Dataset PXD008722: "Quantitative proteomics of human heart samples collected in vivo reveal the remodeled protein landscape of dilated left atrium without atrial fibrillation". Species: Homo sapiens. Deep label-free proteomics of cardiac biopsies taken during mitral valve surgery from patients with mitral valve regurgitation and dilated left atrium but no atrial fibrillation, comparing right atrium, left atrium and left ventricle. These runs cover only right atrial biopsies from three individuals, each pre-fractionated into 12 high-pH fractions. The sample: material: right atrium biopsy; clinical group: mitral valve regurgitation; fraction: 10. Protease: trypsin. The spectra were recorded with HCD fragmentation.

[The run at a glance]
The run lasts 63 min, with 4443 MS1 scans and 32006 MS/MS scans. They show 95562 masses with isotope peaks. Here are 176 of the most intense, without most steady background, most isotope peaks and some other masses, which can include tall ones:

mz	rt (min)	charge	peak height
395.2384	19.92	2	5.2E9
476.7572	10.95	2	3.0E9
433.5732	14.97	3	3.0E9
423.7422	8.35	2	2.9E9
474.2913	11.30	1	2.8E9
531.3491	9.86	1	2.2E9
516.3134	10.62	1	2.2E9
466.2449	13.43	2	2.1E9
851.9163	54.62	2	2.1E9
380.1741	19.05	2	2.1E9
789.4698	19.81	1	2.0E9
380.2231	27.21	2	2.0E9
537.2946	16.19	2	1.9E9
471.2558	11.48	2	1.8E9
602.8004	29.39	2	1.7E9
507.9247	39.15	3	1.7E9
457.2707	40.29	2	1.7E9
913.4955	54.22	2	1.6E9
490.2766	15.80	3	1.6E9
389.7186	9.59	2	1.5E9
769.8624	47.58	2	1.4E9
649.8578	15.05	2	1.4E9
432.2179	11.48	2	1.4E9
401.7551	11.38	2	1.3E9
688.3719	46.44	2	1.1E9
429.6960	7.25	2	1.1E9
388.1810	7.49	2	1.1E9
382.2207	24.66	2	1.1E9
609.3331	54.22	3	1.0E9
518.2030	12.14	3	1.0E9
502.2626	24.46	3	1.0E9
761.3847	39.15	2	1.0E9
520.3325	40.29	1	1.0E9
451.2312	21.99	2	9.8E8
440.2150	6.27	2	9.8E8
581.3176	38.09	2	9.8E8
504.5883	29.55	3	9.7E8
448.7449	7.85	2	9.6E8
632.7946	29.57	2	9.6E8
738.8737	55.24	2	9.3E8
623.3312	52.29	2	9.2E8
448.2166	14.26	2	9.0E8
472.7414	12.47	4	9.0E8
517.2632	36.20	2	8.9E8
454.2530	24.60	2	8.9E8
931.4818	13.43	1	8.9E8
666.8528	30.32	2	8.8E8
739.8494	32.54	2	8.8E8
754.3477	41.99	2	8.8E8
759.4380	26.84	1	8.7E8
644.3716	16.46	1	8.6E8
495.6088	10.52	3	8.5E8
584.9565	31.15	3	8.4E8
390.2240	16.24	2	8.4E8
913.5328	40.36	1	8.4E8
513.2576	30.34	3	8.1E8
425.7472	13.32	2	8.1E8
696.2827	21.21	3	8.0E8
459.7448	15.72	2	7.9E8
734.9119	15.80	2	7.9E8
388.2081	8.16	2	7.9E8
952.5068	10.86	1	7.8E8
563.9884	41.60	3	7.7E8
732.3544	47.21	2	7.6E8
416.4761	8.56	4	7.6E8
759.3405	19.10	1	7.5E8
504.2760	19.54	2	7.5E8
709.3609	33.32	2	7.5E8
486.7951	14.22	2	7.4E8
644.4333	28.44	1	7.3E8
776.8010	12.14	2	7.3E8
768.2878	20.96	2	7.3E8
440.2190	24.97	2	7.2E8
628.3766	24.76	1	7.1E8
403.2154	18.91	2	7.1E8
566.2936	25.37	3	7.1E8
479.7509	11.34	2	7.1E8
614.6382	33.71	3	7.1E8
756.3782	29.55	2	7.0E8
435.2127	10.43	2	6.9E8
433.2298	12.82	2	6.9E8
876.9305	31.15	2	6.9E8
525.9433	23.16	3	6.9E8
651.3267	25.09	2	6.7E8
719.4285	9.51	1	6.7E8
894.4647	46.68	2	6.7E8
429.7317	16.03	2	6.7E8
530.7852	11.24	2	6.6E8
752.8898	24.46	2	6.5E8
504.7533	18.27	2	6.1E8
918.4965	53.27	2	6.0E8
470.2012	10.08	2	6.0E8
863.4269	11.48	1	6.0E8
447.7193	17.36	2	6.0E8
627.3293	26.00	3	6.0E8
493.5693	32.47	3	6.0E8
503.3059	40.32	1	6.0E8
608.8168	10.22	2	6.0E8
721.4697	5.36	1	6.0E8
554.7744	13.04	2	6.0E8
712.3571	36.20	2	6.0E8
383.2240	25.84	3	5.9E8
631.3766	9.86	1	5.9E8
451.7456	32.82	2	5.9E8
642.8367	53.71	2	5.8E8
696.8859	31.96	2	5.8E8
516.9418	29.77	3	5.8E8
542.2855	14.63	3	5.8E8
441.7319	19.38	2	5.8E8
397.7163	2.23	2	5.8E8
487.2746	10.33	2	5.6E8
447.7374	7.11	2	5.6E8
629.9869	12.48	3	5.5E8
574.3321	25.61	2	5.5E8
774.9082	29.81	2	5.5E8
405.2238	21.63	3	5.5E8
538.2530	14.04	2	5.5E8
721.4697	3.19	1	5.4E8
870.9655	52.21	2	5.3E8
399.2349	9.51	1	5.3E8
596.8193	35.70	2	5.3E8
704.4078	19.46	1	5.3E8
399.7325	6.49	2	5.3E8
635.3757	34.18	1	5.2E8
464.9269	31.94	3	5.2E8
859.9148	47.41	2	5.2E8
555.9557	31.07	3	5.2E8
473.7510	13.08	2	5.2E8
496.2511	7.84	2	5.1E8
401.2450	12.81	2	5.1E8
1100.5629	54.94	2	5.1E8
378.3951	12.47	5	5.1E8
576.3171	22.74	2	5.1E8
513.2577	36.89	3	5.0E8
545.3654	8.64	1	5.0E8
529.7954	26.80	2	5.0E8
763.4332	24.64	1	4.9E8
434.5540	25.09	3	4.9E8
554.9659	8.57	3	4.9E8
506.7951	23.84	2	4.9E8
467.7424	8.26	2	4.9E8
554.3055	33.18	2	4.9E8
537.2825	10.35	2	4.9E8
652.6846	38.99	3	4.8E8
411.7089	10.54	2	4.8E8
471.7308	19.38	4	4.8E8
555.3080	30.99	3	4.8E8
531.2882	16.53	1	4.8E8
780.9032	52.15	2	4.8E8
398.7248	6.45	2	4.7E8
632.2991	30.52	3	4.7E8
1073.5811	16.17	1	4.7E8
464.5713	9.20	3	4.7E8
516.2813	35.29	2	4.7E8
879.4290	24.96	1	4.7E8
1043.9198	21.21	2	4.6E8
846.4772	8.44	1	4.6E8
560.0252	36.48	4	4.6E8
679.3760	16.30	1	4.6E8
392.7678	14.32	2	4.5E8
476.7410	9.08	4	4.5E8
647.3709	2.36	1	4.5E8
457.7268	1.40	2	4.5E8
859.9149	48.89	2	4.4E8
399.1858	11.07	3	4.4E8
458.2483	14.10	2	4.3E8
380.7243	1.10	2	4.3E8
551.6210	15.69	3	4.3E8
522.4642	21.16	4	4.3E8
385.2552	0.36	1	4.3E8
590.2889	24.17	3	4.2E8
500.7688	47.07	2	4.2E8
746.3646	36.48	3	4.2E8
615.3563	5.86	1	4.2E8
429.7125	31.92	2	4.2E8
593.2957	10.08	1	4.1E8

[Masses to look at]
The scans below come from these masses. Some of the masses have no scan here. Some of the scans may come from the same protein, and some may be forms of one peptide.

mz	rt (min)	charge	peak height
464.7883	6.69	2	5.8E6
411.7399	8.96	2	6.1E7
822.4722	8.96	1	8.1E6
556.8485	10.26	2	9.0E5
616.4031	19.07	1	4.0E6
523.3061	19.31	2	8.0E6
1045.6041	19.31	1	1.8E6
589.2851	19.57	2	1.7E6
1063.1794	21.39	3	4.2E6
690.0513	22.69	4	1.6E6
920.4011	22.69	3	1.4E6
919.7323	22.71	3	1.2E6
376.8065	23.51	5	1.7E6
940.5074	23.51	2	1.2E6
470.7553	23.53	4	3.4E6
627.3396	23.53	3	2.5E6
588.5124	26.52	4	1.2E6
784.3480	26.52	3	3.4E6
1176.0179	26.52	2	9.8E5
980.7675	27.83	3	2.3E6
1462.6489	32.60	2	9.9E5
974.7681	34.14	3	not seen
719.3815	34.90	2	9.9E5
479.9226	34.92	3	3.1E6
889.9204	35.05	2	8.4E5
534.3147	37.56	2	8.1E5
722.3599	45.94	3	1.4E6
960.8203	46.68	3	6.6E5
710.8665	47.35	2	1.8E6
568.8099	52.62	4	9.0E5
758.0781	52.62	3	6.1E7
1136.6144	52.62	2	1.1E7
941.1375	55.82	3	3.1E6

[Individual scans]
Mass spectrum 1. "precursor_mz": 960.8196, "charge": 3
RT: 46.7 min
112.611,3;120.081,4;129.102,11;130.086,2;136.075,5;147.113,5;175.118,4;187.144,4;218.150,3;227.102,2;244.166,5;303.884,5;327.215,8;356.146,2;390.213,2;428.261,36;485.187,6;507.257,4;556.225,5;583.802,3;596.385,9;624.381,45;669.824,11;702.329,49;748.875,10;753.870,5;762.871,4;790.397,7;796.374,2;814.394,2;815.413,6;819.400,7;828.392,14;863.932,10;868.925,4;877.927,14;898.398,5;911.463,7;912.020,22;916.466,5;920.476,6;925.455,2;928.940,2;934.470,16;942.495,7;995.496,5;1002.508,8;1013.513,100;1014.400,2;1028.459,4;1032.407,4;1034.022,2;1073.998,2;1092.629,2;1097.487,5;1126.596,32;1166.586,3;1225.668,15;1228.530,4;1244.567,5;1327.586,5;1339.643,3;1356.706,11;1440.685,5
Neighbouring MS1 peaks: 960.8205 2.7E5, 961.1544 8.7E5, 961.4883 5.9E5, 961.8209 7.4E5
Peaks accounted for:
1013.513  y9
702.329  y6
624.381  b6
428.261  b4
1126.596  y10
934.470  b17(2+)
1225.668  y11
828.392  b15(2+)
877.927  b16(2+)
1356.706  y12
669.824  b12(2+)
129.102  y1-H2O
596.385  a6
327.215  b3
815.413  y7
485.187  PEEE internal
916.466  y8
556.225  PEEEA internal
147.113  y1
753.870  b14-H2O(2+)
995.496  y9-H2O
868.925  b16-H2O(2+)
507.257  y9(2+)
120.081  b2-NH3(2+)
762.871  b14(2+)
583.802  b10(2+)
1166.586  b10
218.150  y2
227.102  PE internal
130.086  y1-NH3
356.146  PEE internal
Best match: RVATPVD(-h2o)W(ox)KDGDSVMVLPTIPEEEAK 40%

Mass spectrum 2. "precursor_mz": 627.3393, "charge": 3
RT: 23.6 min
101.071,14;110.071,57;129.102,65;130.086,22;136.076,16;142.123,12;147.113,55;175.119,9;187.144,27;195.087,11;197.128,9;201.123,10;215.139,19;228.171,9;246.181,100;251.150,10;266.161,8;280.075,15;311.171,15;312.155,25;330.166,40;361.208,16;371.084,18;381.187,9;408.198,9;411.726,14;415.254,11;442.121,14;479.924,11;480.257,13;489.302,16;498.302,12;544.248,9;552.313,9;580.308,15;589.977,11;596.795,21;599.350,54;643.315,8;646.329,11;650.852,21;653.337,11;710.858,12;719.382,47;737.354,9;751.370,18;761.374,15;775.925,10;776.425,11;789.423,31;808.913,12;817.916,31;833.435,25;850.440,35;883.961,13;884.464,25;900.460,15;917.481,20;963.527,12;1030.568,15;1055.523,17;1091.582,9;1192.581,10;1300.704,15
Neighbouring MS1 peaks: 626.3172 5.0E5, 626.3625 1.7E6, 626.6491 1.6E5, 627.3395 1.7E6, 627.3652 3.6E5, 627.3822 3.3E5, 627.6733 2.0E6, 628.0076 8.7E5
Peaks accounted for:
246.181  y2
129.102  y1-H2O
110.071  Imm-H
147.113  y1
719.382  y12(2+)
330.166  b3
850.440  b8
817.916  b14(2+)
789.423  y6
187.144  a2
312.155  b3-H2O
884.464  y15(2+) 13C
833.435  y14(2+)
130.086  y1-NH3
650.852  y11(2+)
917.481  y7
215.139  b2
751.370  b7
361.208  y3
489.302  y4
136.076  Imm-Y
900.460  y7-NH3
1300.704  y11
1030.568  y8
580.308  b5
101.071  Imm-Q
480.257  HKDV internal
883.961  y15(2+)
808.913  b14-H2O(2+)
963.527  b9
776.425  y13(2+) 13C
195.087  HG internal
775.925  y13(2+)
251.150  IH internal
1091.582  b10
552.313  a5
408.198  HGNV internal
381.187  HKD internal
544.248  YHKD internal
197.128  b2-H2O
228.171  y2-H2O
266.161  HK internal
Best match: LTDIHGNVLQYHKDVK 99%

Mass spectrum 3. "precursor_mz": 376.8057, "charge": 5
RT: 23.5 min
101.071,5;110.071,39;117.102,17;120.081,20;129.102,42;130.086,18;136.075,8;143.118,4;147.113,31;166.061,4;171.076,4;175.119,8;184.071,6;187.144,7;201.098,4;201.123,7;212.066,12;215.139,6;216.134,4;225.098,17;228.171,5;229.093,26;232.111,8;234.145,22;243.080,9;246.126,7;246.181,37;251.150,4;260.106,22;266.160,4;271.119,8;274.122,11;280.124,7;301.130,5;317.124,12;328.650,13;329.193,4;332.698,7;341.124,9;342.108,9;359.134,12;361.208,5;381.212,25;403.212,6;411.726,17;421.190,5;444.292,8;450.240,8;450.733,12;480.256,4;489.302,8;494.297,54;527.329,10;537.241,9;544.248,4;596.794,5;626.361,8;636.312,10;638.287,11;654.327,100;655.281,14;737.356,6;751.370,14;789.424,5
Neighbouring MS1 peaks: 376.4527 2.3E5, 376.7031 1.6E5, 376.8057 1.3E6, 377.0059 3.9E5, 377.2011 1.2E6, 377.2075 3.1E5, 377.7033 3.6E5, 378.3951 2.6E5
Same neutral mass as scan 2, in a different charge state and at about the same time. The peaks in common include scan 2's b2, b7, y1, y2, y3, y4 and y6.
Peaks accounted for:
129.102  y1-H2O
110.071  Imm-H
246.181  y2
147.113  y1
130.086  y1-NH3
751.370  b7
450.733  y7-NH3(2+)
136.075  Imm-Y
450.240  y7-H2O(2+)
626.361  y5
489.302  y4
187.144  a2
215.139  b2
789.424  y6
361.208  y3
228.171  y2-H2O
101.071  Imm-Q
544.248  YHKD internal
480.256  HKDV internal
Best match: LTDIHGNVLQYHKDVK 99%

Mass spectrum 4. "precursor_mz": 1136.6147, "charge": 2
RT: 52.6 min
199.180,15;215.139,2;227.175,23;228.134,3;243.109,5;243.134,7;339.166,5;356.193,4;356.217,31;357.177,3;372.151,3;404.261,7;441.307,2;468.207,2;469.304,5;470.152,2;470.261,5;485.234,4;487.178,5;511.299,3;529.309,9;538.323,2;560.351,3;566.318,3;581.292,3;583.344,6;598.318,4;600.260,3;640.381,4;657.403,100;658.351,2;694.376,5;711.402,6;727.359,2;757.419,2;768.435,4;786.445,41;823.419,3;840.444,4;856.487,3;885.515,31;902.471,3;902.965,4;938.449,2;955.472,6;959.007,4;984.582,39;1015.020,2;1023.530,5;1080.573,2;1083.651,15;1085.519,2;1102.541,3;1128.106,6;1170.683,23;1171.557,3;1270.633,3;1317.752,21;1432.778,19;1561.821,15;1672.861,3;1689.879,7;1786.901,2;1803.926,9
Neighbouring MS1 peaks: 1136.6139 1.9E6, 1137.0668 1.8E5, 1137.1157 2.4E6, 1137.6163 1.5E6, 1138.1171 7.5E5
Peaks accounted for:
657.403  y6
786.445  y7
984.582  y9
356.217  b3
885.515  y8
227.175  b2
1170.683  y11
1317.752  y12
1432.778  y13
1083.651  y10
1561.821  y14
199.180  a2
1803.926  y16
1689.879  y15
243.134  LE internal
404.261  y3
955.472  b8
711.402  b6
1128.106  p-NH3(2+)
583.344  b5
694.376  b6-NH3
243.109  NQ internal
469.304  b4
470.261  LELN internal
487.178  NQED internal
339.166  ELN-H2O internal
1023.530  y18(2+)
840.444  b7
485.234  ELNQ internal
959.007  y17(2+)
356.193  LNQ internal
640.381  y6-NH3
902.965  y16(2+) 13C
768.435  y7-H2O
560.351  y5
357.177  ELN internal
1102.541  b9
902.471  y16(2+)
1672.861  y15-NH3
1270.633  b11-H2O
372.151  NQE internal
566.318  b5-NH3
823.419  b7-NH3
1171.557  b10-H2O
511.299  PGVTR internal
228.134  LN internal
1015.020  y18-NH3(2+)
938.449  b8-NH3
215.139  LE-CO internal
441.307  a4
1786.901  y16-NH3
1085.519  b9-NH3
Best match: ILELNQEDFSVVVEPGVTRK 99%

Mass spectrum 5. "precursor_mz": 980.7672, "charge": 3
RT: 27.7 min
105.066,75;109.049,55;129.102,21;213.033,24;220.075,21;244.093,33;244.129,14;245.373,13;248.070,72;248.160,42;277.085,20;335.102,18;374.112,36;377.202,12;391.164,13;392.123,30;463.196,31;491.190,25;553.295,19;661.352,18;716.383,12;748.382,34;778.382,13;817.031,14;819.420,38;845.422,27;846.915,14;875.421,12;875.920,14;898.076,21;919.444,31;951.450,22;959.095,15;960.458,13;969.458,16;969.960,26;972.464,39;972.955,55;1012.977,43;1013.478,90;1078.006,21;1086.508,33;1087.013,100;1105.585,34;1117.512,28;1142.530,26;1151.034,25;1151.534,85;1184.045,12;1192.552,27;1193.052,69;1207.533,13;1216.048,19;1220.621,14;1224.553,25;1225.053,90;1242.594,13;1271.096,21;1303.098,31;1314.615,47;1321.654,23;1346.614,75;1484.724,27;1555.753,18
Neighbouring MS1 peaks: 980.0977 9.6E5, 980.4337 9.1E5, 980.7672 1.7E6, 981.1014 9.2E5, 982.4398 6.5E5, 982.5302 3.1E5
Peaks accounted for:
1087.013  y21(2+) 13C
1225.053  y23(2+) 13C
1013.478  y20(2+) 13C
1151.534  y22(2+) 13C
248.070  b2
1193.052  y23-CH4SO(2+) 13C
1012.977  y20(2+)
248.160  y2
819.420  y8
374.112  b4-H2O
748.382  y7
1105.585  y11
1086.508  y21(2+)
463.196  a5
392.123  b4
1484.724  y14
1192.552  y23-CH4SO(2+)
969.960  y19(2+) 13C
1142.530  y22-NH3(2+)
1151.034  y22(2+)
1224.553  y23(2+)
491.190  b5
1321.654  y13
220.075  a2
1078.006  y21-NH3(2+)
129.102  y1-H2O
1216.048  y23-NH3(2+)
553.295  y11(2+)
661.352  y6
1555.753  y15
335.102  b3
969.458  y19(2+)
875.920  y17(2+) 13C
1220.621  y12
244.129  SGV internal
846.915  y16(2+)
960.458  y19-H2O(2+)
778.382  y15(2+)
391.164  SGVM(ox) internal
875.421  y17(2+)
377.202  y3
Best match: SC(cam)SGVM(ox)EFSTSGHAYTDTGKASGNLETK with an M+2 precursor 99%

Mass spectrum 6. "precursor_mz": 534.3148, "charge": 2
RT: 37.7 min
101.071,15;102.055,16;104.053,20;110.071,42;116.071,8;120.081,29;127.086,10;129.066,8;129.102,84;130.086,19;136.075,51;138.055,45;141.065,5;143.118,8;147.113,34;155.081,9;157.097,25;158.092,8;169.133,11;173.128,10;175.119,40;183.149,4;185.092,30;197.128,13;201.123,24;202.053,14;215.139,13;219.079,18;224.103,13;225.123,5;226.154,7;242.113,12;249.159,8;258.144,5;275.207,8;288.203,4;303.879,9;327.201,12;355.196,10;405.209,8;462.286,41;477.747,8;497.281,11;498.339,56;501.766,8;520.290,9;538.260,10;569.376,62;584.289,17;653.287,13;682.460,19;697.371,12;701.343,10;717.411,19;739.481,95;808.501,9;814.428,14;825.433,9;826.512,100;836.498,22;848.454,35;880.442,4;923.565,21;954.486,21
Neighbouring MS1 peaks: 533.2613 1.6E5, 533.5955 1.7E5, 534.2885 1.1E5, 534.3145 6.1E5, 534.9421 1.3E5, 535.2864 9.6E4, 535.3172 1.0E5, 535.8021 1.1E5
Peaks accounted for:
826.512  y8
739.481  y7
569.376  y5
498.339  y4
462.286  y9(2+)
175.119  y1
923.565  y9
682.460  y6
224.103  b3-H2O
242.113  b3
355.196  PSGL internal
808.501  y8-H2O
158.092  y1-NH3
258.144  SGL internal
288.203  y2
Best match: GSPSGLAPILR 99%

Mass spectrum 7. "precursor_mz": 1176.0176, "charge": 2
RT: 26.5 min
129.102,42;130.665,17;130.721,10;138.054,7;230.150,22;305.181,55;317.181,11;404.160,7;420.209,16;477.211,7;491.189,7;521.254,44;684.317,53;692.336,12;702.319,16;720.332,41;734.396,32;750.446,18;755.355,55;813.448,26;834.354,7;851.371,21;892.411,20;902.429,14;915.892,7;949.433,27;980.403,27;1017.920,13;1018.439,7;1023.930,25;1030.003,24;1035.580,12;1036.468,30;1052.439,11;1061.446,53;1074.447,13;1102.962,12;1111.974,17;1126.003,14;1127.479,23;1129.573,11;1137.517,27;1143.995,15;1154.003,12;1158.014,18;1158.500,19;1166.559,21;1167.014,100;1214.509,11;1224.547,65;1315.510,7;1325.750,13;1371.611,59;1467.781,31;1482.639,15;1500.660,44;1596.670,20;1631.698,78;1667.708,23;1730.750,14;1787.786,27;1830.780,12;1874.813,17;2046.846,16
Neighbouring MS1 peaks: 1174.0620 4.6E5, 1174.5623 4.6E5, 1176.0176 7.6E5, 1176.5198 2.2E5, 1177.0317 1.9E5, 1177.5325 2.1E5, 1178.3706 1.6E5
Peaks accounted for:
1167.014  p-H2O(2+)
1631.698  y15
1224.547  y12
1371.611  y13
305.181  y3
755.355  y7
1061.446  y20(2+)
684.317  y6
521.254  y5
1500.660  y14
129.102  y1-H2O
720.332  b7
1036.468  y10
1787.786  y17
1137.517  y11
980.403  b9
949.433  y9
1023.930  b19(2+)
1667.708  b16
1127.479  b10
230.150  b2
851.371  b8
1596.670  b15
892.411  y8
1874.813  y18
420.209  y4
702.319  b7-H2O
2046.846  b19
1482.639  y14-H2O
1730.750  y16
1074.447  b20(2+)
1017.920  y19(2+)
1102.962  b21(2+)
692.336  a7
1830.780  b17
317.181  b3
1214.509  b11
1052.439  y20-H2O(2+)
404.160  C(cam)SGV internal
915.892  b17(2+)
834.354  b16(2+)
477.211  b4
Best match: TKSC(cam)SGVMEFSTSGHAYTDTGK 99%

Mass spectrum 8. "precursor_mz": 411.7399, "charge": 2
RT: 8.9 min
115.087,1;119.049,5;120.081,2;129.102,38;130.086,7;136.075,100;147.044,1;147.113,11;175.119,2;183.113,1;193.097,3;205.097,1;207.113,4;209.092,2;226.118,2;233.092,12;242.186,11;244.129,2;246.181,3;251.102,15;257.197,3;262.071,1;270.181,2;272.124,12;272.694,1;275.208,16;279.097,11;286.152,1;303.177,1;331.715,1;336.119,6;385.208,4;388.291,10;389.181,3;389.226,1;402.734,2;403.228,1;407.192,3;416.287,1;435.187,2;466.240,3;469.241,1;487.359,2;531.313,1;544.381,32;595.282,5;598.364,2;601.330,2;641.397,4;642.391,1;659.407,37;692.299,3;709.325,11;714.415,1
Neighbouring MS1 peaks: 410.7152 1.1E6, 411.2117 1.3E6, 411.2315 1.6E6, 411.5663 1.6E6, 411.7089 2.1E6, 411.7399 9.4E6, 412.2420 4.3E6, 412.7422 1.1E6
Peaks accounted for:
136.075  Imm-Y
129.102  y1-H2O
659.407  y6
544.381  y5
275.208  y2
251.102  a2
272.124  DGV internal
147.113  y1
279.097  b2
242.186  IK internal
388.291  y3
130.086  y1-NH3
336.119  b3
641.397  y6-H2O
385.208  DGVI internal
407.192  a4
257.197  y2-H2O
270.181  GVI internal
402.734  p-H2O(2+)
487.359  y4
435.187  b4
272.694  y5(2+)
403.228  p-NH3(2+)
Best match: YDGVIKK 99%

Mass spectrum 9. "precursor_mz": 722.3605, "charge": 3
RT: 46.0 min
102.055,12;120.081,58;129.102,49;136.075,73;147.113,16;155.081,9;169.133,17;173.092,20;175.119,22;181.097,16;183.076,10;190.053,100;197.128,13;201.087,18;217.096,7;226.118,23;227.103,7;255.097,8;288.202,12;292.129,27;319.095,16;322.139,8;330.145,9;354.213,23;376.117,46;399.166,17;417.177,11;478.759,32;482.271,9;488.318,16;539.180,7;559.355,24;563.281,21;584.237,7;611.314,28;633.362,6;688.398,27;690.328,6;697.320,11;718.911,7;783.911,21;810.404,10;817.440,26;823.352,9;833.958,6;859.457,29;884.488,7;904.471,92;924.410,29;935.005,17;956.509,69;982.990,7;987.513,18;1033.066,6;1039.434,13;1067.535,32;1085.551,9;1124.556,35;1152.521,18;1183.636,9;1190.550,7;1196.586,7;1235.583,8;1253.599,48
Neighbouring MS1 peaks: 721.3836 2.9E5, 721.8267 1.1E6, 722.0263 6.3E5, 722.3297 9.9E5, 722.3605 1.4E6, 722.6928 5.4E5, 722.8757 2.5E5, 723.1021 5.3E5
Peaks accounted for:
136.075  Imm-Y
956.509  y8
120.081  Imm-F
129.102  y1-H2O
1067.535  y9-H2O
478.759  y8(2+)
859.457  y7
611.314  PQKQE internal
354.213  PQK internal
783.911  y13(2+)
173.092  a2
201.087  b2
147.113  y1
102.055  a1
697.320  PPEMEL internal
417.177  b4-H2O
183.076  b2-H2O
330.145  b3-H2O
482.271  PQKQ internal
823.352  b7
1085.551  y9
1190.550  b10-H2O
584.237  PPEME internal
1196.586  y10-NH3
633.362  y5
Best match: EAFSYPQKQEPPEMELLK with an M+1 precursor 90%

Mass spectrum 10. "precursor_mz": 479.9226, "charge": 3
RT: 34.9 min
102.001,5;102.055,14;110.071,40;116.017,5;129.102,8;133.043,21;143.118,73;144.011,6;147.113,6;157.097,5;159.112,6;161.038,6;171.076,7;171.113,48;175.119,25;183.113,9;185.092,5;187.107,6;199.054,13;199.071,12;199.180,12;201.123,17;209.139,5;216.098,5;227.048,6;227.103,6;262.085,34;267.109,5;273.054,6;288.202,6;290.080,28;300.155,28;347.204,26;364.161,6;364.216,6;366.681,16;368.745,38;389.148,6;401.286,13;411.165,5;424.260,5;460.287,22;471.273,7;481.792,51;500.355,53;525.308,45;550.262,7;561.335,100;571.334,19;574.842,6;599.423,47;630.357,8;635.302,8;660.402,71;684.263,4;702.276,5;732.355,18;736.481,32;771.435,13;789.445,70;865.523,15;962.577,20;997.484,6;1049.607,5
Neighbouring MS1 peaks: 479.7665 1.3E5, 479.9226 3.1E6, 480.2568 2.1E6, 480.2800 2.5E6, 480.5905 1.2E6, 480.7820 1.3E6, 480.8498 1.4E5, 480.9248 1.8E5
Peaks accounted for:
500.355  y4
481.792  y8(2+)
599.423  y5
525.308  y9(2+)
110.071  Imm-H
368.745  y6(2+)
262.085  a2
736.481  y6
290.080  b2
175.119  y1
133.043  a1
962.577  y8
865.523  y7
102.055  Imm-E
401.286  y3
630.357  y11-H2O(2+)
574.842  y10(2+)
227.103  PE internal
389.148  b3
159.112  VS-CO internal
187.107  VS internal
364.161  PEH internal
288.202  y2
702.276  b6
185.092  SP internal
267.109  EH internal
424.260  y7-H2O(2+)
1049.607  y9
411.165  b7-H2O(2+)
157.097  SP-CO internal
684.263  b6-H2O
Best match: C(cam)EVSPEHVVLLR 99%
Further peaks fit a co-eluting peptide: GLEVTITAR, charge 2, m/z 480.28; its peaks: b2 171.113, b3 300.155, y3 347.204, y4 460.287, y5 561.335, y6 660.402, y7 789.445

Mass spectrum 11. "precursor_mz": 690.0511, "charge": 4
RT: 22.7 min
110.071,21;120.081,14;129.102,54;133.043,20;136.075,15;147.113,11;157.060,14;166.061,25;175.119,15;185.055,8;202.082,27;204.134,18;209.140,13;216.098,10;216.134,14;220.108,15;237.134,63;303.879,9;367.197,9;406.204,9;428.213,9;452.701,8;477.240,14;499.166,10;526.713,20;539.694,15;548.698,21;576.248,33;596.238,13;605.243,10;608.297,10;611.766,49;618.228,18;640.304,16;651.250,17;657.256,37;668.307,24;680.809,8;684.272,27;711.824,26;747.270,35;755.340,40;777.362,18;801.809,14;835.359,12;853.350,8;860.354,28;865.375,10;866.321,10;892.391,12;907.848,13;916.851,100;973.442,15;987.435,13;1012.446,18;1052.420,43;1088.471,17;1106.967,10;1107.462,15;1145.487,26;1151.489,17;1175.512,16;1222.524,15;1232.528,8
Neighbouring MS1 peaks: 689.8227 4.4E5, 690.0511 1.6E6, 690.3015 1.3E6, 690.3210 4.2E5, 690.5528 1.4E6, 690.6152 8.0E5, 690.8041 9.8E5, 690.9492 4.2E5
Peaks accounted for:
611.766  y11(2+)
1052.420  y9
755.340  y14(2+)
576.248  y10(2+)
202.082  b2
711.824  y13(2+)
668.307  y12(2+)
110.071  Imm-H
526.713  y9(2+)
133.043  Imm-C(cam)
777.362  y7
1151.489  y10
640.304  y6
1222.524  y11
136.075  Imm-Y
175.119  y1
1107.462  y20(2+) 13C
477.240  y5
987.435  b9
835.359  y15(2+)
892.391  y8
216.098  ASG internal
1106.967  y20(2+)
406.204  y4
185.055  b2-NH3
Best match: SNSQKPETDTC(cam)SSLAVC(cam)DHYASGSR 99%

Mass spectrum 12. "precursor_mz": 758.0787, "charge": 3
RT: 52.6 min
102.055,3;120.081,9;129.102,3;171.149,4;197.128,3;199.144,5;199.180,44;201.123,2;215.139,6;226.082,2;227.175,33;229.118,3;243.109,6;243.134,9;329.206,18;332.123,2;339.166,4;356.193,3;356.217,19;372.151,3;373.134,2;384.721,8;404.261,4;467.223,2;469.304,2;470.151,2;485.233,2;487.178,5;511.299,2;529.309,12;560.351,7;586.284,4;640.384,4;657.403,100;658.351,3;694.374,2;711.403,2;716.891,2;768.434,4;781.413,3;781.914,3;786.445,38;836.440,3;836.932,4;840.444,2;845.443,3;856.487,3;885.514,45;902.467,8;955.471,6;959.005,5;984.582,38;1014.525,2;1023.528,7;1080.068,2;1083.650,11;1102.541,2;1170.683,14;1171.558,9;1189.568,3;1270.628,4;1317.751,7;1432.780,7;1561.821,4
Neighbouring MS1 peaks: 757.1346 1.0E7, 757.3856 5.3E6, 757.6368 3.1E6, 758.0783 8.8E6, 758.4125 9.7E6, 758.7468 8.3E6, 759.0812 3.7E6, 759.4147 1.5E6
The same neutral mass as scan 4, in a different charge state and at about the same time. The peaks in common include that scan's y10, y11, y12, y13, y14, y16(2+), y17(2+) and y18(2+).
Peaks accounted for:
657.403  y6
885.514  y8
199.180  a2
786.445  y7
984.582  y9
227.175  b2
356.217  b3
329.206  y6(2+)
1170.683  y11
1083.650  y10
243.134  LE internal
1171.558  b10-H2O
120.081  Imm-F
902.467  y16(2+)
384.721  y7-H2O(2+)
1432.780  y13
1317.751  y12
560.351  y5
1023.528  y18(2+)
215.139  LE-CO internal
243.109  NQ internal
955.471  b8
487.178  NQED internal
959.005  y17(2+)
199.144  VV internal
1561.821  y14
404.261  y3
171.149  VV-CO internal
836.932  y15-NH3(2+)
768.434  y7-H2O
1270.628  b11-H2O
356.193  LNQ internal
781.914  y14(2+) 13C
845.443  y15(2+)
781.413  y14(2+)
1189.568  b10
229.118  VE internal
372.151  NQE internal
129.102  y1-H2O
102.055  Imm-E
836.440  y15-H2O(2+)
1102.541  b9
469.304  b4
511.299  PGVTR internal
716.891  y13(2+)
840.444  b7
1014.525  y18-H2O(2+)
711.403  b6
373.134  QED internal
485.233  ELNQ internal
201.123  VT internal
1080.068  y19(2+)
694.374  b6-NH3
Best match: ILELNQEDFSVVVEPGVTRK 99%

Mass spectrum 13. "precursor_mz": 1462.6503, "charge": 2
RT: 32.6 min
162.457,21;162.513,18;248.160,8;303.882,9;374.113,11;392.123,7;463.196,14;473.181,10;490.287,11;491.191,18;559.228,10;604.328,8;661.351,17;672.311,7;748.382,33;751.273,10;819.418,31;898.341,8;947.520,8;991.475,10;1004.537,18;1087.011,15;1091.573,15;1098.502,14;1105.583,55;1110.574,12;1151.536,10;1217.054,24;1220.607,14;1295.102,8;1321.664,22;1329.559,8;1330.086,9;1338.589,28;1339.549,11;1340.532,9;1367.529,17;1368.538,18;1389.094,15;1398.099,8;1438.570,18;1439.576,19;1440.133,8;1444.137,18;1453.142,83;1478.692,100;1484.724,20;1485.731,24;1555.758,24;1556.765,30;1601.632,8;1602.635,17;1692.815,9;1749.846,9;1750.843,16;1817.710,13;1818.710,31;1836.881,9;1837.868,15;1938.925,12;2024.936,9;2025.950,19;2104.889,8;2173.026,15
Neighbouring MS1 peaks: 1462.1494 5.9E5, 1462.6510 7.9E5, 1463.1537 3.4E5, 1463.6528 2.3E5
Peaks accounted for:
1453.142  p-NH3(2+)
1105.583  y11
748.382  y7
1818.710  b17 13C
819.418  y8
1556.765  y15 13C
1485.731  y14 13C
1555.758  y15
1321.664  y13
1484.724  y14
1439.576  b14 13C
2025.950  y20 13C
1368.538  b13 13C
491.191  b5
1438.570  b14
1004.537  y10
661.351  y6
1367.529  b13
1602.635  b15 13C
1750.843  y17 13C
1220.607  y12
463.196  a5
1817.710  b17
490.287  y4
374.113  b4-H2O
473.181  b5-H2O
751.273  b7
1836.881  y18
1692.815  y16
1749.846  y17
2024.936  y20
604.328  y5
1329.559  b26-NH3(2+)
898.341  b8
947.520  y9
1601.632  b15
248.160  y2
392.123  b4
Best match: SC(cam)SGVMEFSTSGHAYTDTGKASGNLETK with an M+2 precursor 99%

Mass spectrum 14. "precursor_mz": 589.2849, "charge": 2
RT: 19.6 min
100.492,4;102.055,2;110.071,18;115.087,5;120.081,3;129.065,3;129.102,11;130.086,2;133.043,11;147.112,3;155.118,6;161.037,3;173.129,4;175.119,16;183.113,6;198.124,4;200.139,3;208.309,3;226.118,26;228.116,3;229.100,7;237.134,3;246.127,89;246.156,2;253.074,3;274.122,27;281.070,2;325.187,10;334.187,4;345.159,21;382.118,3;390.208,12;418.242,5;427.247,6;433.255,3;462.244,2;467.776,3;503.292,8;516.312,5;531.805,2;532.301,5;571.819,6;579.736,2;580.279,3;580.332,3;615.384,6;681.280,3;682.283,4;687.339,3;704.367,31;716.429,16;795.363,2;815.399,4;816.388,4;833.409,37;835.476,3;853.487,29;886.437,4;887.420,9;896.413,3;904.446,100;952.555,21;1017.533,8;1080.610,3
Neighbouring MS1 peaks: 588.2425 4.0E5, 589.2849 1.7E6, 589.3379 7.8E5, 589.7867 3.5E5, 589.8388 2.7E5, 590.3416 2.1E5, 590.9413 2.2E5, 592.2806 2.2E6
Peaks accounted for:
904.446  y9
246.127  a2
833.409  y8
704.367  y7
274.122  b2
345.159  b3
175.119  y1
390.208  y4
133.043  a1
887.420  y9-NH3
503.292  y5
1017.533  y10
886.437  y9-H2O
816.388  y8-NH3
815.399  y8-H2O
580.279  p-H2O(2+)
687.339  y7-NH3
102.055  Imm-E
246.156  y2
Best match: C(cam)LAENSLGSAR 99%

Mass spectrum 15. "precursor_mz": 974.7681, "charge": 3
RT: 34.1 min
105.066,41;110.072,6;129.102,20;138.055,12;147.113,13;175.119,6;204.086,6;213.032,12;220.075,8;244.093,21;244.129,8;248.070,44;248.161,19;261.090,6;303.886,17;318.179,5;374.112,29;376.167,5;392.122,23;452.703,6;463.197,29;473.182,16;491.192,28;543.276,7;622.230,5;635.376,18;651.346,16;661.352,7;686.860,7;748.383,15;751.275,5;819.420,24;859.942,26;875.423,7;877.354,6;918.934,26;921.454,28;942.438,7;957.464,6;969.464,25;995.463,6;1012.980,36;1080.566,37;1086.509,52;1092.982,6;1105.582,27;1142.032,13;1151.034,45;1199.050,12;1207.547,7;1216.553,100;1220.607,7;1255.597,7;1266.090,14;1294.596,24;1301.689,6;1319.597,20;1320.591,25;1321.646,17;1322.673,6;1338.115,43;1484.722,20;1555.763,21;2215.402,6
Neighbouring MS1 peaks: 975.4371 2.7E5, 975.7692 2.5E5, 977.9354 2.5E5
Peaks accounted for:
1216.553  y23(2+)
1086.509  y21(2+)
1151.034  y22(2+)
248.070  b2
1338.115  y26(2+)
1012.980  y20(2+)
463.197  a5
374.112  b4-H2O
491.192  b5
1105.582  y11
918.934  y18(2+)
969.464  y19(2+)
819.420  y8
1294.596  y25(2+)
392.122  b4
1555.763  y15
1484.722  y14
129.102  y1-H2O
248.161  y2
473.182  b5-H2O
748.383  y7
1266.090  y24(2+)
147.113  y1
1142.032  y22-H2O(2+)
244.129  SGV internal
220.075  a2
1220.607  y12
1207.547  y23-H2O(2+)
661.352  y6
875.423  y17(2+)
110.072  Imm-H
261.090  ME internal
622.230  b6
751.275  b7
Best match: SC(cam)SGVMEFSTSGHAYTDTGKASGNLETK 99%

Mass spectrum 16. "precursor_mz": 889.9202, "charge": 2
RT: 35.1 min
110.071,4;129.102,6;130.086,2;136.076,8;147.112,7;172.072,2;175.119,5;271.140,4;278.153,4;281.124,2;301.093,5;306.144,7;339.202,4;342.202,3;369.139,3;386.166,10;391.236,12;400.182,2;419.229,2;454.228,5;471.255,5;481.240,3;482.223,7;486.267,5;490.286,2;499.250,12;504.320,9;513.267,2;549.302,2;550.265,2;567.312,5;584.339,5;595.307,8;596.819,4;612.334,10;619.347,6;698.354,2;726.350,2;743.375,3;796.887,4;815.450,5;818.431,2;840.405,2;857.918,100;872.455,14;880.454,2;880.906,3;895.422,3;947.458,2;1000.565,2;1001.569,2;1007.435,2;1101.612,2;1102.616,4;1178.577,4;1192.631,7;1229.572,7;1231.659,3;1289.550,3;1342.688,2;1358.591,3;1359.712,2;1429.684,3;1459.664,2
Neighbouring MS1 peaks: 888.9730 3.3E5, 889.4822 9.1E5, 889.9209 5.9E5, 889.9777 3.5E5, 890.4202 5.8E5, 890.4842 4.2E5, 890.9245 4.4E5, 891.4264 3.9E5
Peaks accounted for:
857.918  p-CH4SO(2+)
1229.572  b11
175.119  y1
486.267  y4-CH4SO
880.906  p-H2O(2+)
1358.591  b12
1289.550  y11-CH4SO
550.265  y4
1459.664  y13-CH4SO
Best match: VRGLPWSC(cam)SADEVM(ox)R 60%

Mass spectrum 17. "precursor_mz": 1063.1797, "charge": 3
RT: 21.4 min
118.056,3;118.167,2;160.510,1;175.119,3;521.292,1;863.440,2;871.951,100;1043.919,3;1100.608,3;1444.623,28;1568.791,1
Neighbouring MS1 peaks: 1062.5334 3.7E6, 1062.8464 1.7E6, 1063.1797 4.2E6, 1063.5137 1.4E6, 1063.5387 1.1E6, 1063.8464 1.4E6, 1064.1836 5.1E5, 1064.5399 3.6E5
Peaks accounted for: none
Best match: none found

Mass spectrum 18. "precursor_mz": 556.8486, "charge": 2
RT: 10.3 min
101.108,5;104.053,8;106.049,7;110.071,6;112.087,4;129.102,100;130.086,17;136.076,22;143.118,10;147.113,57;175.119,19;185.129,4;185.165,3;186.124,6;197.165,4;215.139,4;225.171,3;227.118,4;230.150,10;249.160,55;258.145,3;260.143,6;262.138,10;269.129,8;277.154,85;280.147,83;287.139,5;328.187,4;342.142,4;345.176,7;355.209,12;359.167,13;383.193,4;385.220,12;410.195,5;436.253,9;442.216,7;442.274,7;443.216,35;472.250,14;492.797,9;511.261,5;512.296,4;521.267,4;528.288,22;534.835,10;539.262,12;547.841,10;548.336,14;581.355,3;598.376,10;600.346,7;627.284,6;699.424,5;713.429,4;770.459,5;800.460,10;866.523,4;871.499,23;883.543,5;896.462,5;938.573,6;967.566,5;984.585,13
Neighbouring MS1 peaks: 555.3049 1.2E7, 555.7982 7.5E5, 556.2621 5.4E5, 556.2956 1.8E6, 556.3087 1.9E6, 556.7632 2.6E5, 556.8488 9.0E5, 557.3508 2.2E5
Peaks accounted for:
249.160  b5-H2O(2+)
175.119  y1
548.336  p-NH3(2+)
984.585  y9
230.150  b2
547.841  p-H2O(2+)
598.376  y5
492.797  y9(2+)
442.274  y8(2+)
938.573  b9
770.459  y7
699.424  y6
883.543  y8
101.108  a1
967.566  y9-NH3
112.087  Imm-R-NH3
866.523  y8-NH3
581.355  y5-NH3
Best match: KTLATPAVRR 99%

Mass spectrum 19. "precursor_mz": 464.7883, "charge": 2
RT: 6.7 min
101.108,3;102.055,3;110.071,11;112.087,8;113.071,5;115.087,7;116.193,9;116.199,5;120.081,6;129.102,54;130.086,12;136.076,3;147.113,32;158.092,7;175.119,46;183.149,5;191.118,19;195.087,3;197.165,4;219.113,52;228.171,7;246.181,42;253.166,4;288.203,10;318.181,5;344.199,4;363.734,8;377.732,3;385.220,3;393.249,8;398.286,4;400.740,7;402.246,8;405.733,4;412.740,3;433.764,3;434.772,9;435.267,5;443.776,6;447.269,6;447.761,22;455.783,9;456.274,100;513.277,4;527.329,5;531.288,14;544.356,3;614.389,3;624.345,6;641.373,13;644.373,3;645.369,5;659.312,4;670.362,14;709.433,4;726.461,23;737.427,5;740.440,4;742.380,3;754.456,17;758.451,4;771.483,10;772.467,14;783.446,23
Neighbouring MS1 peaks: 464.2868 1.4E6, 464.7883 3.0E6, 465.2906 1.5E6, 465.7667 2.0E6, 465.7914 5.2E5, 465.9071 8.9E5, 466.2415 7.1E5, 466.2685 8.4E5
Peaks accounted for:
456.274  p-NH3(2+)
175.119  y1
783.446  y6-NH3
726.461  a6
754.456  b6
670.362  y5-NH3
531.288  y4
641.373  b5
288.203  y2
455.783  p-H2O(2+)
402.246  y3
112.087  Imm-R-NH3
400.740  y6(2+)
158.092  y1-NH3
624.345  b5-NH3
527.329  b4
737.427  b6-NH3
344.199  y5(2+)
513.277  y4-H2O
398.286  b3
377.732  b6(2+)
101.108  a1
385.220  y3-NH3
102.055  Imm-E
Best match: KLRENLR 99%

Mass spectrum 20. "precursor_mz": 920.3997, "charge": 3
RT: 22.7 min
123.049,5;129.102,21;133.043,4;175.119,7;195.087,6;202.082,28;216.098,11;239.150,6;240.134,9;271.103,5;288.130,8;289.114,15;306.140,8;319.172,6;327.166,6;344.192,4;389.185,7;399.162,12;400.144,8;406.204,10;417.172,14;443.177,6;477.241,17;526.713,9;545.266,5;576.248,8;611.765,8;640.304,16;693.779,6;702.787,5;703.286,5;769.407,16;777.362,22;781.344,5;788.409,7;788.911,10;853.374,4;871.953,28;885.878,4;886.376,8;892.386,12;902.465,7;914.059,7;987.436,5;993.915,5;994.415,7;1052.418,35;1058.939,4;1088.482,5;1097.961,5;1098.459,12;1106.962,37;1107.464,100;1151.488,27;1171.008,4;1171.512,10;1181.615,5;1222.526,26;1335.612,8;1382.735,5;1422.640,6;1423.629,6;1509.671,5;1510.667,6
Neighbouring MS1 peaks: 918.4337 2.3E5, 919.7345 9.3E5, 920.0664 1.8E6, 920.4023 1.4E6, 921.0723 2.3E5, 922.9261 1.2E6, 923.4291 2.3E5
Peaks accounted for:
1107.464  y20(2+) 13C
1106.962  y20(2+)
1052.418  y9
202.082  b2
1151.488  y10
1222.526  y11
777.362  y7
477.241  y5
640.304  y6
289.114  b3
417.172  b4
892.386  y8
399.162  b4-H2O
1098.459  y20-NH3(2+)
216.098  SQ internal
406.204  y4
1171.512  y21(2+) 13C
526.713  y9(2+)
400.144  b4-NH3
576.248  y10(2+)
611.765  y11(2+)
886.376  y16(2+) 13C
1335.612  y12
914.059  p-NH3(3+)
994.415  y18(2+) 13C
175.119  y1
389.185  y7(2+)
319.172  y3
1510.667  y14 13C
443.177  PETD internal
1422.640  y13
1509.671  y14
703.286  b13-NH3(2+)
271.103  b3-H2O
987.436  b9
1088.482  b10
1097.961  y20-H2O(2+)
545.266  b5
993.915  y18(2+)
702.787  b13-H2O(2+)
344.192  SQK internal
133.043  Imm-C(cam)
1171.008  y21(2+)
885.878  y16(2+)
Best match: SNSQKPETDTC(cam)SSLAVC(cam)DHYASGSR with an M+2 precursor 99%

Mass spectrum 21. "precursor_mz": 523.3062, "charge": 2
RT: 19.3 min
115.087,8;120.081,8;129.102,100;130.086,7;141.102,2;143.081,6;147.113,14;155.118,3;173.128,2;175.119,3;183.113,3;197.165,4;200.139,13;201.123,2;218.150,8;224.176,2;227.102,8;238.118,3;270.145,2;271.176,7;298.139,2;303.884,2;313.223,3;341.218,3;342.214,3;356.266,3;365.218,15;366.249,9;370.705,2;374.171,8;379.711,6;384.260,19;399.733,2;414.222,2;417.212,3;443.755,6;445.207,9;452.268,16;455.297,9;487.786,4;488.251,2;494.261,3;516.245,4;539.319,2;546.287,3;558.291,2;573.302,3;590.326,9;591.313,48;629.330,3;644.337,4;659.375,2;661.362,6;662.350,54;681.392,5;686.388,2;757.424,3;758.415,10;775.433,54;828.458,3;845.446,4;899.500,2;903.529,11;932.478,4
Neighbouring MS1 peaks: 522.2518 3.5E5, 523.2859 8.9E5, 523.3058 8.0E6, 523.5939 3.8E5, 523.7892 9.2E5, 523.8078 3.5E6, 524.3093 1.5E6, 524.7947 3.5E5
Peaks accounted for:
129.102  y1-H2O
662.350  y6
775.433  y7
591.313  y5
384.260  b4
452.268  y8(2+)
365.218  y3
147.113  y1
200.139  y2-H2O
903.529  y8
366.249  b4-H2O
445.207  APEF internal
455.297  b5
115.087  a2
218.150  y2
120.081  Imm-F
374.171  PEF internal
227.102  PE internal
130.086  y1-NH3
271.176  b3
379.711  y7-NH3(2+)
443.755  y8-NH3(2+)
143.081  b2
681.392  b7
644.337  y6-H2O
487.786  y9(2+)
313.223  AKL internal
757.424  y7-H2O
828.458  b8
573.302  y5-H2O
494.261  y4
356.266  a4
298.139  APE internal
201.123  y2-NH3
899.500  b9
Best match: AAKLAPEFAK 99%

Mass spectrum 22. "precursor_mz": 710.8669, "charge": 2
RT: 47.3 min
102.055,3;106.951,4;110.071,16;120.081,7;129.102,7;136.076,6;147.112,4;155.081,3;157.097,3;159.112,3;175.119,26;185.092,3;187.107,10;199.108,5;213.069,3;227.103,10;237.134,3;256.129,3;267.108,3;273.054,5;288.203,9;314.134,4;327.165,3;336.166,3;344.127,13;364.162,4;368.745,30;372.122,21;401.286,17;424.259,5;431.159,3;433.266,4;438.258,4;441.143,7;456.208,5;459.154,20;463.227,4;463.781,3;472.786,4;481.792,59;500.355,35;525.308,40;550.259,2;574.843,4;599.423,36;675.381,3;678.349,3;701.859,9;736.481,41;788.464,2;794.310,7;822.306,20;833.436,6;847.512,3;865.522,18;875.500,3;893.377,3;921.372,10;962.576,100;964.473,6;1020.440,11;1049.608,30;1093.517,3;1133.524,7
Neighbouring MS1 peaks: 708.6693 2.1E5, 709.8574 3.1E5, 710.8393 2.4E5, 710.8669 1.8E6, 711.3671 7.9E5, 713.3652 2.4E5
Relative to scan 10, the neutral mass is about 17.03 Da lighter. The peaks in common include that scan's y6, y6(2+), y7, y8, y8(2+), y9, y9(2+) and y10(2+). Shifted by that mass: that scan's b2 to 273.054, b3 to 372.122.
Peaks accounted for:
962.576  y8
481.792  y8(2+)
736.481  y6
525.308  y9(2+)
599.423  y5
500.355  y4
368.745  y6(2+)
1049.608  y9
175.119  y1
372.122  b3
822.306  b7
459.154  b4
865.522  y7
401.286  y3
110.071  Imm-H
344.127  a3
1020.440  b9
921.372  b8
227.103  PE internal
187.107  VS internal
288.203  y2
701.859  p-H2O(2+)
1133.524  b10
441.143  b4-H2O
794.310  a7
199.108  PE-CO internal
424.259  y7-H2O(2+)
273.054  b2
364.162  PEH internal
433.266  y7(2+)
463.227  PEHV internal
574.843  y10(2+)
472.786  y8-H2O(2+)
314.134  SPE internal
159.112  VS-CO internal
185.092  SP internal
847.512  y7-H2O
675.381  PEHVVL internal
431.159  a4
102.055  Imm-E
267.108  EH internal
237.134  HV internal
157.097  SP-CO internal
893.377  a8
Best match: C(pyrocam)EVSPEHVVLLR 75%

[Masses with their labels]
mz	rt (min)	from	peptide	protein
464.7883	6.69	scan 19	KLRENLR	SCFD1
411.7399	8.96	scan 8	YDGVIKK	DBT
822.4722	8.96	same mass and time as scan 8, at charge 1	YDGVIKK	DBT
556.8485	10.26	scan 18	KTLATPAVRR	DBT
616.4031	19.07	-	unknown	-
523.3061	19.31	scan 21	AAKLAPEFAK	PRDX6
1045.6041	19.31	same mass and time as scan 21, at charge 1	AAKLAPEFAK	PRDX6
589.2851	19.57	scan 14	C(cam)LAENSLGSAR	L1CAM
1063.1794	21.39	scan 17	unknown	-
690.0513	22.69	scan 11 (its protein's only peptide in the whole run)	SNSQKPETDTC(cam)SSLAVC(cam)DHYASGSR	STYXL2 (rests on one peptide)
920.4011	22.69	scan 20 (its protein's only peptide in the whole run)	SNSQKPETDTC(cam)SSLAVC(cam)DHYASGSR with an M+2 precursor	STYXL2 (rests on one peptide)
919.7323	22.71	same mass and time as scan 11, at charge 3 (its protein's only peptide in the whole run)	SNSQKPETDTC(cam)SSLAVC(cam)DHYASGSR	STYXL2 (rests on one peptide)
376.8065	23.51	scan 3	LTDIHGNVLQYHKDVK	BPNT1
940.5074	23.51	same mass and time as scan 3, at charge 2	LTDIHGNVLQYHKDVK	BPNT1
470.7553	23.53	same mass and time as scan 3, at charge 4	LTDIHGNVLQYHKDVK	BPNT1
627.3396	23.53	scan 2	LTDIHGNVLQYHKDVK	BPNT1
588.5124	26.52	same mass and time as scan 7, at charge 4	TKSC(cam)SGVMEFSTSGHAYTDTGK	a variant or close relative of VDAC3
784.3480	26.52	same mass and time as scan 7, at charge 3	TKSC(cam)SGVMEFSTSGHAYTDTGK	a variant or close relative of VDAC3
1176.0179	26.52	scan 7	TKSC(cam)SGVMEFSTSGHAYTDTGK	a variant or close relative of VDAC3
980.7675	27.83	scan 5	SC(cam)SGVM(ox)EFSTSGHAYTDTGKASGNLETK with an M+2 precursor	a variant or close relative of VDAC3
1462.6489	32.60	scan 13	SC(cam)SGVMEFSTSGHAYTDTGKASGNLETK with an M+2 precursor	a variant or close relative of VDAC3
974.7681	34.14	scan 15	SC(cam)SGVMEFSTSGHAYTDTGKASGNLETK	a variant or close relative of VDAC3
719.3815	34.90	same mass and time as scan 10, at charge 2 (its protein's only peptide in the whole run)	C(cam)EVSPEHVVLLR	COBL (rests on one peptide)
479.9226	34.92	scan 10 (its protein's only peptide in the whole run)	C(cam)EVSPEHVVLLR	COBL (rests on one peptide)
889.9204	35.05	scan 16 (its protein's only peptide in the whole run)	VRGLPWSC(cam)SADEVM(ox)R (uncertain)	HNRNPH2, if the peptide is right (rests on one peptide)
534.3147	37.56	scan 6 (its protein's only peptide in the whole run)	GSPSGLAPILR	SLC4A3 (rests on one peptide)
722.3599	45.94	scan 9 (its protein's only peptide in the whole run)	EAFSYPQKQEPPEMELLK with an M+1 precursor	TRAPPC8 (rests on one peptide)
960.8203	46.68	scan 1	RVATPVD(-h2o)W(ox)KDGDSVMVLPTIPEEEAK (only a guess)	PRDX6, if the peptide is right
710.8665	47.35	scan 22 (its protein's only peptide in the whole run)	C(pyrocam)EVSPEHVVLLR (uncertain)	COBL, if the peptide is right (rests on one peptide)
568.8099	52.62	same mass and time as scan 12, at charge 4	ILELNQEDFSVVVEPGVTRK	LDHD
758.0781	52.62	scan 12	ILELNQEDFSVVVEPGVTRK	LDHD
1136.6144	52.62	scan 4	ILELNQEDFSVVVEPGVTRK	LDHD
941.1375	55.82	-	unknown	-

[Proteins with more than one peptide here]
- Scans 5, 7, 13 and 15: 2 peptides of Non-selective voltage-gated ion channel VDAC3 (VDAC3, Q9Y277) or of its close relatives.
- Scans 8 and 18: 2 peptides of Lipoamide acyltransferase component of branched-chain alpha-keto acid dehydrogenase complex, mitochondrial (DBT, P11182). These scans cover residues 114-120 and 170-179 of its 482 residues.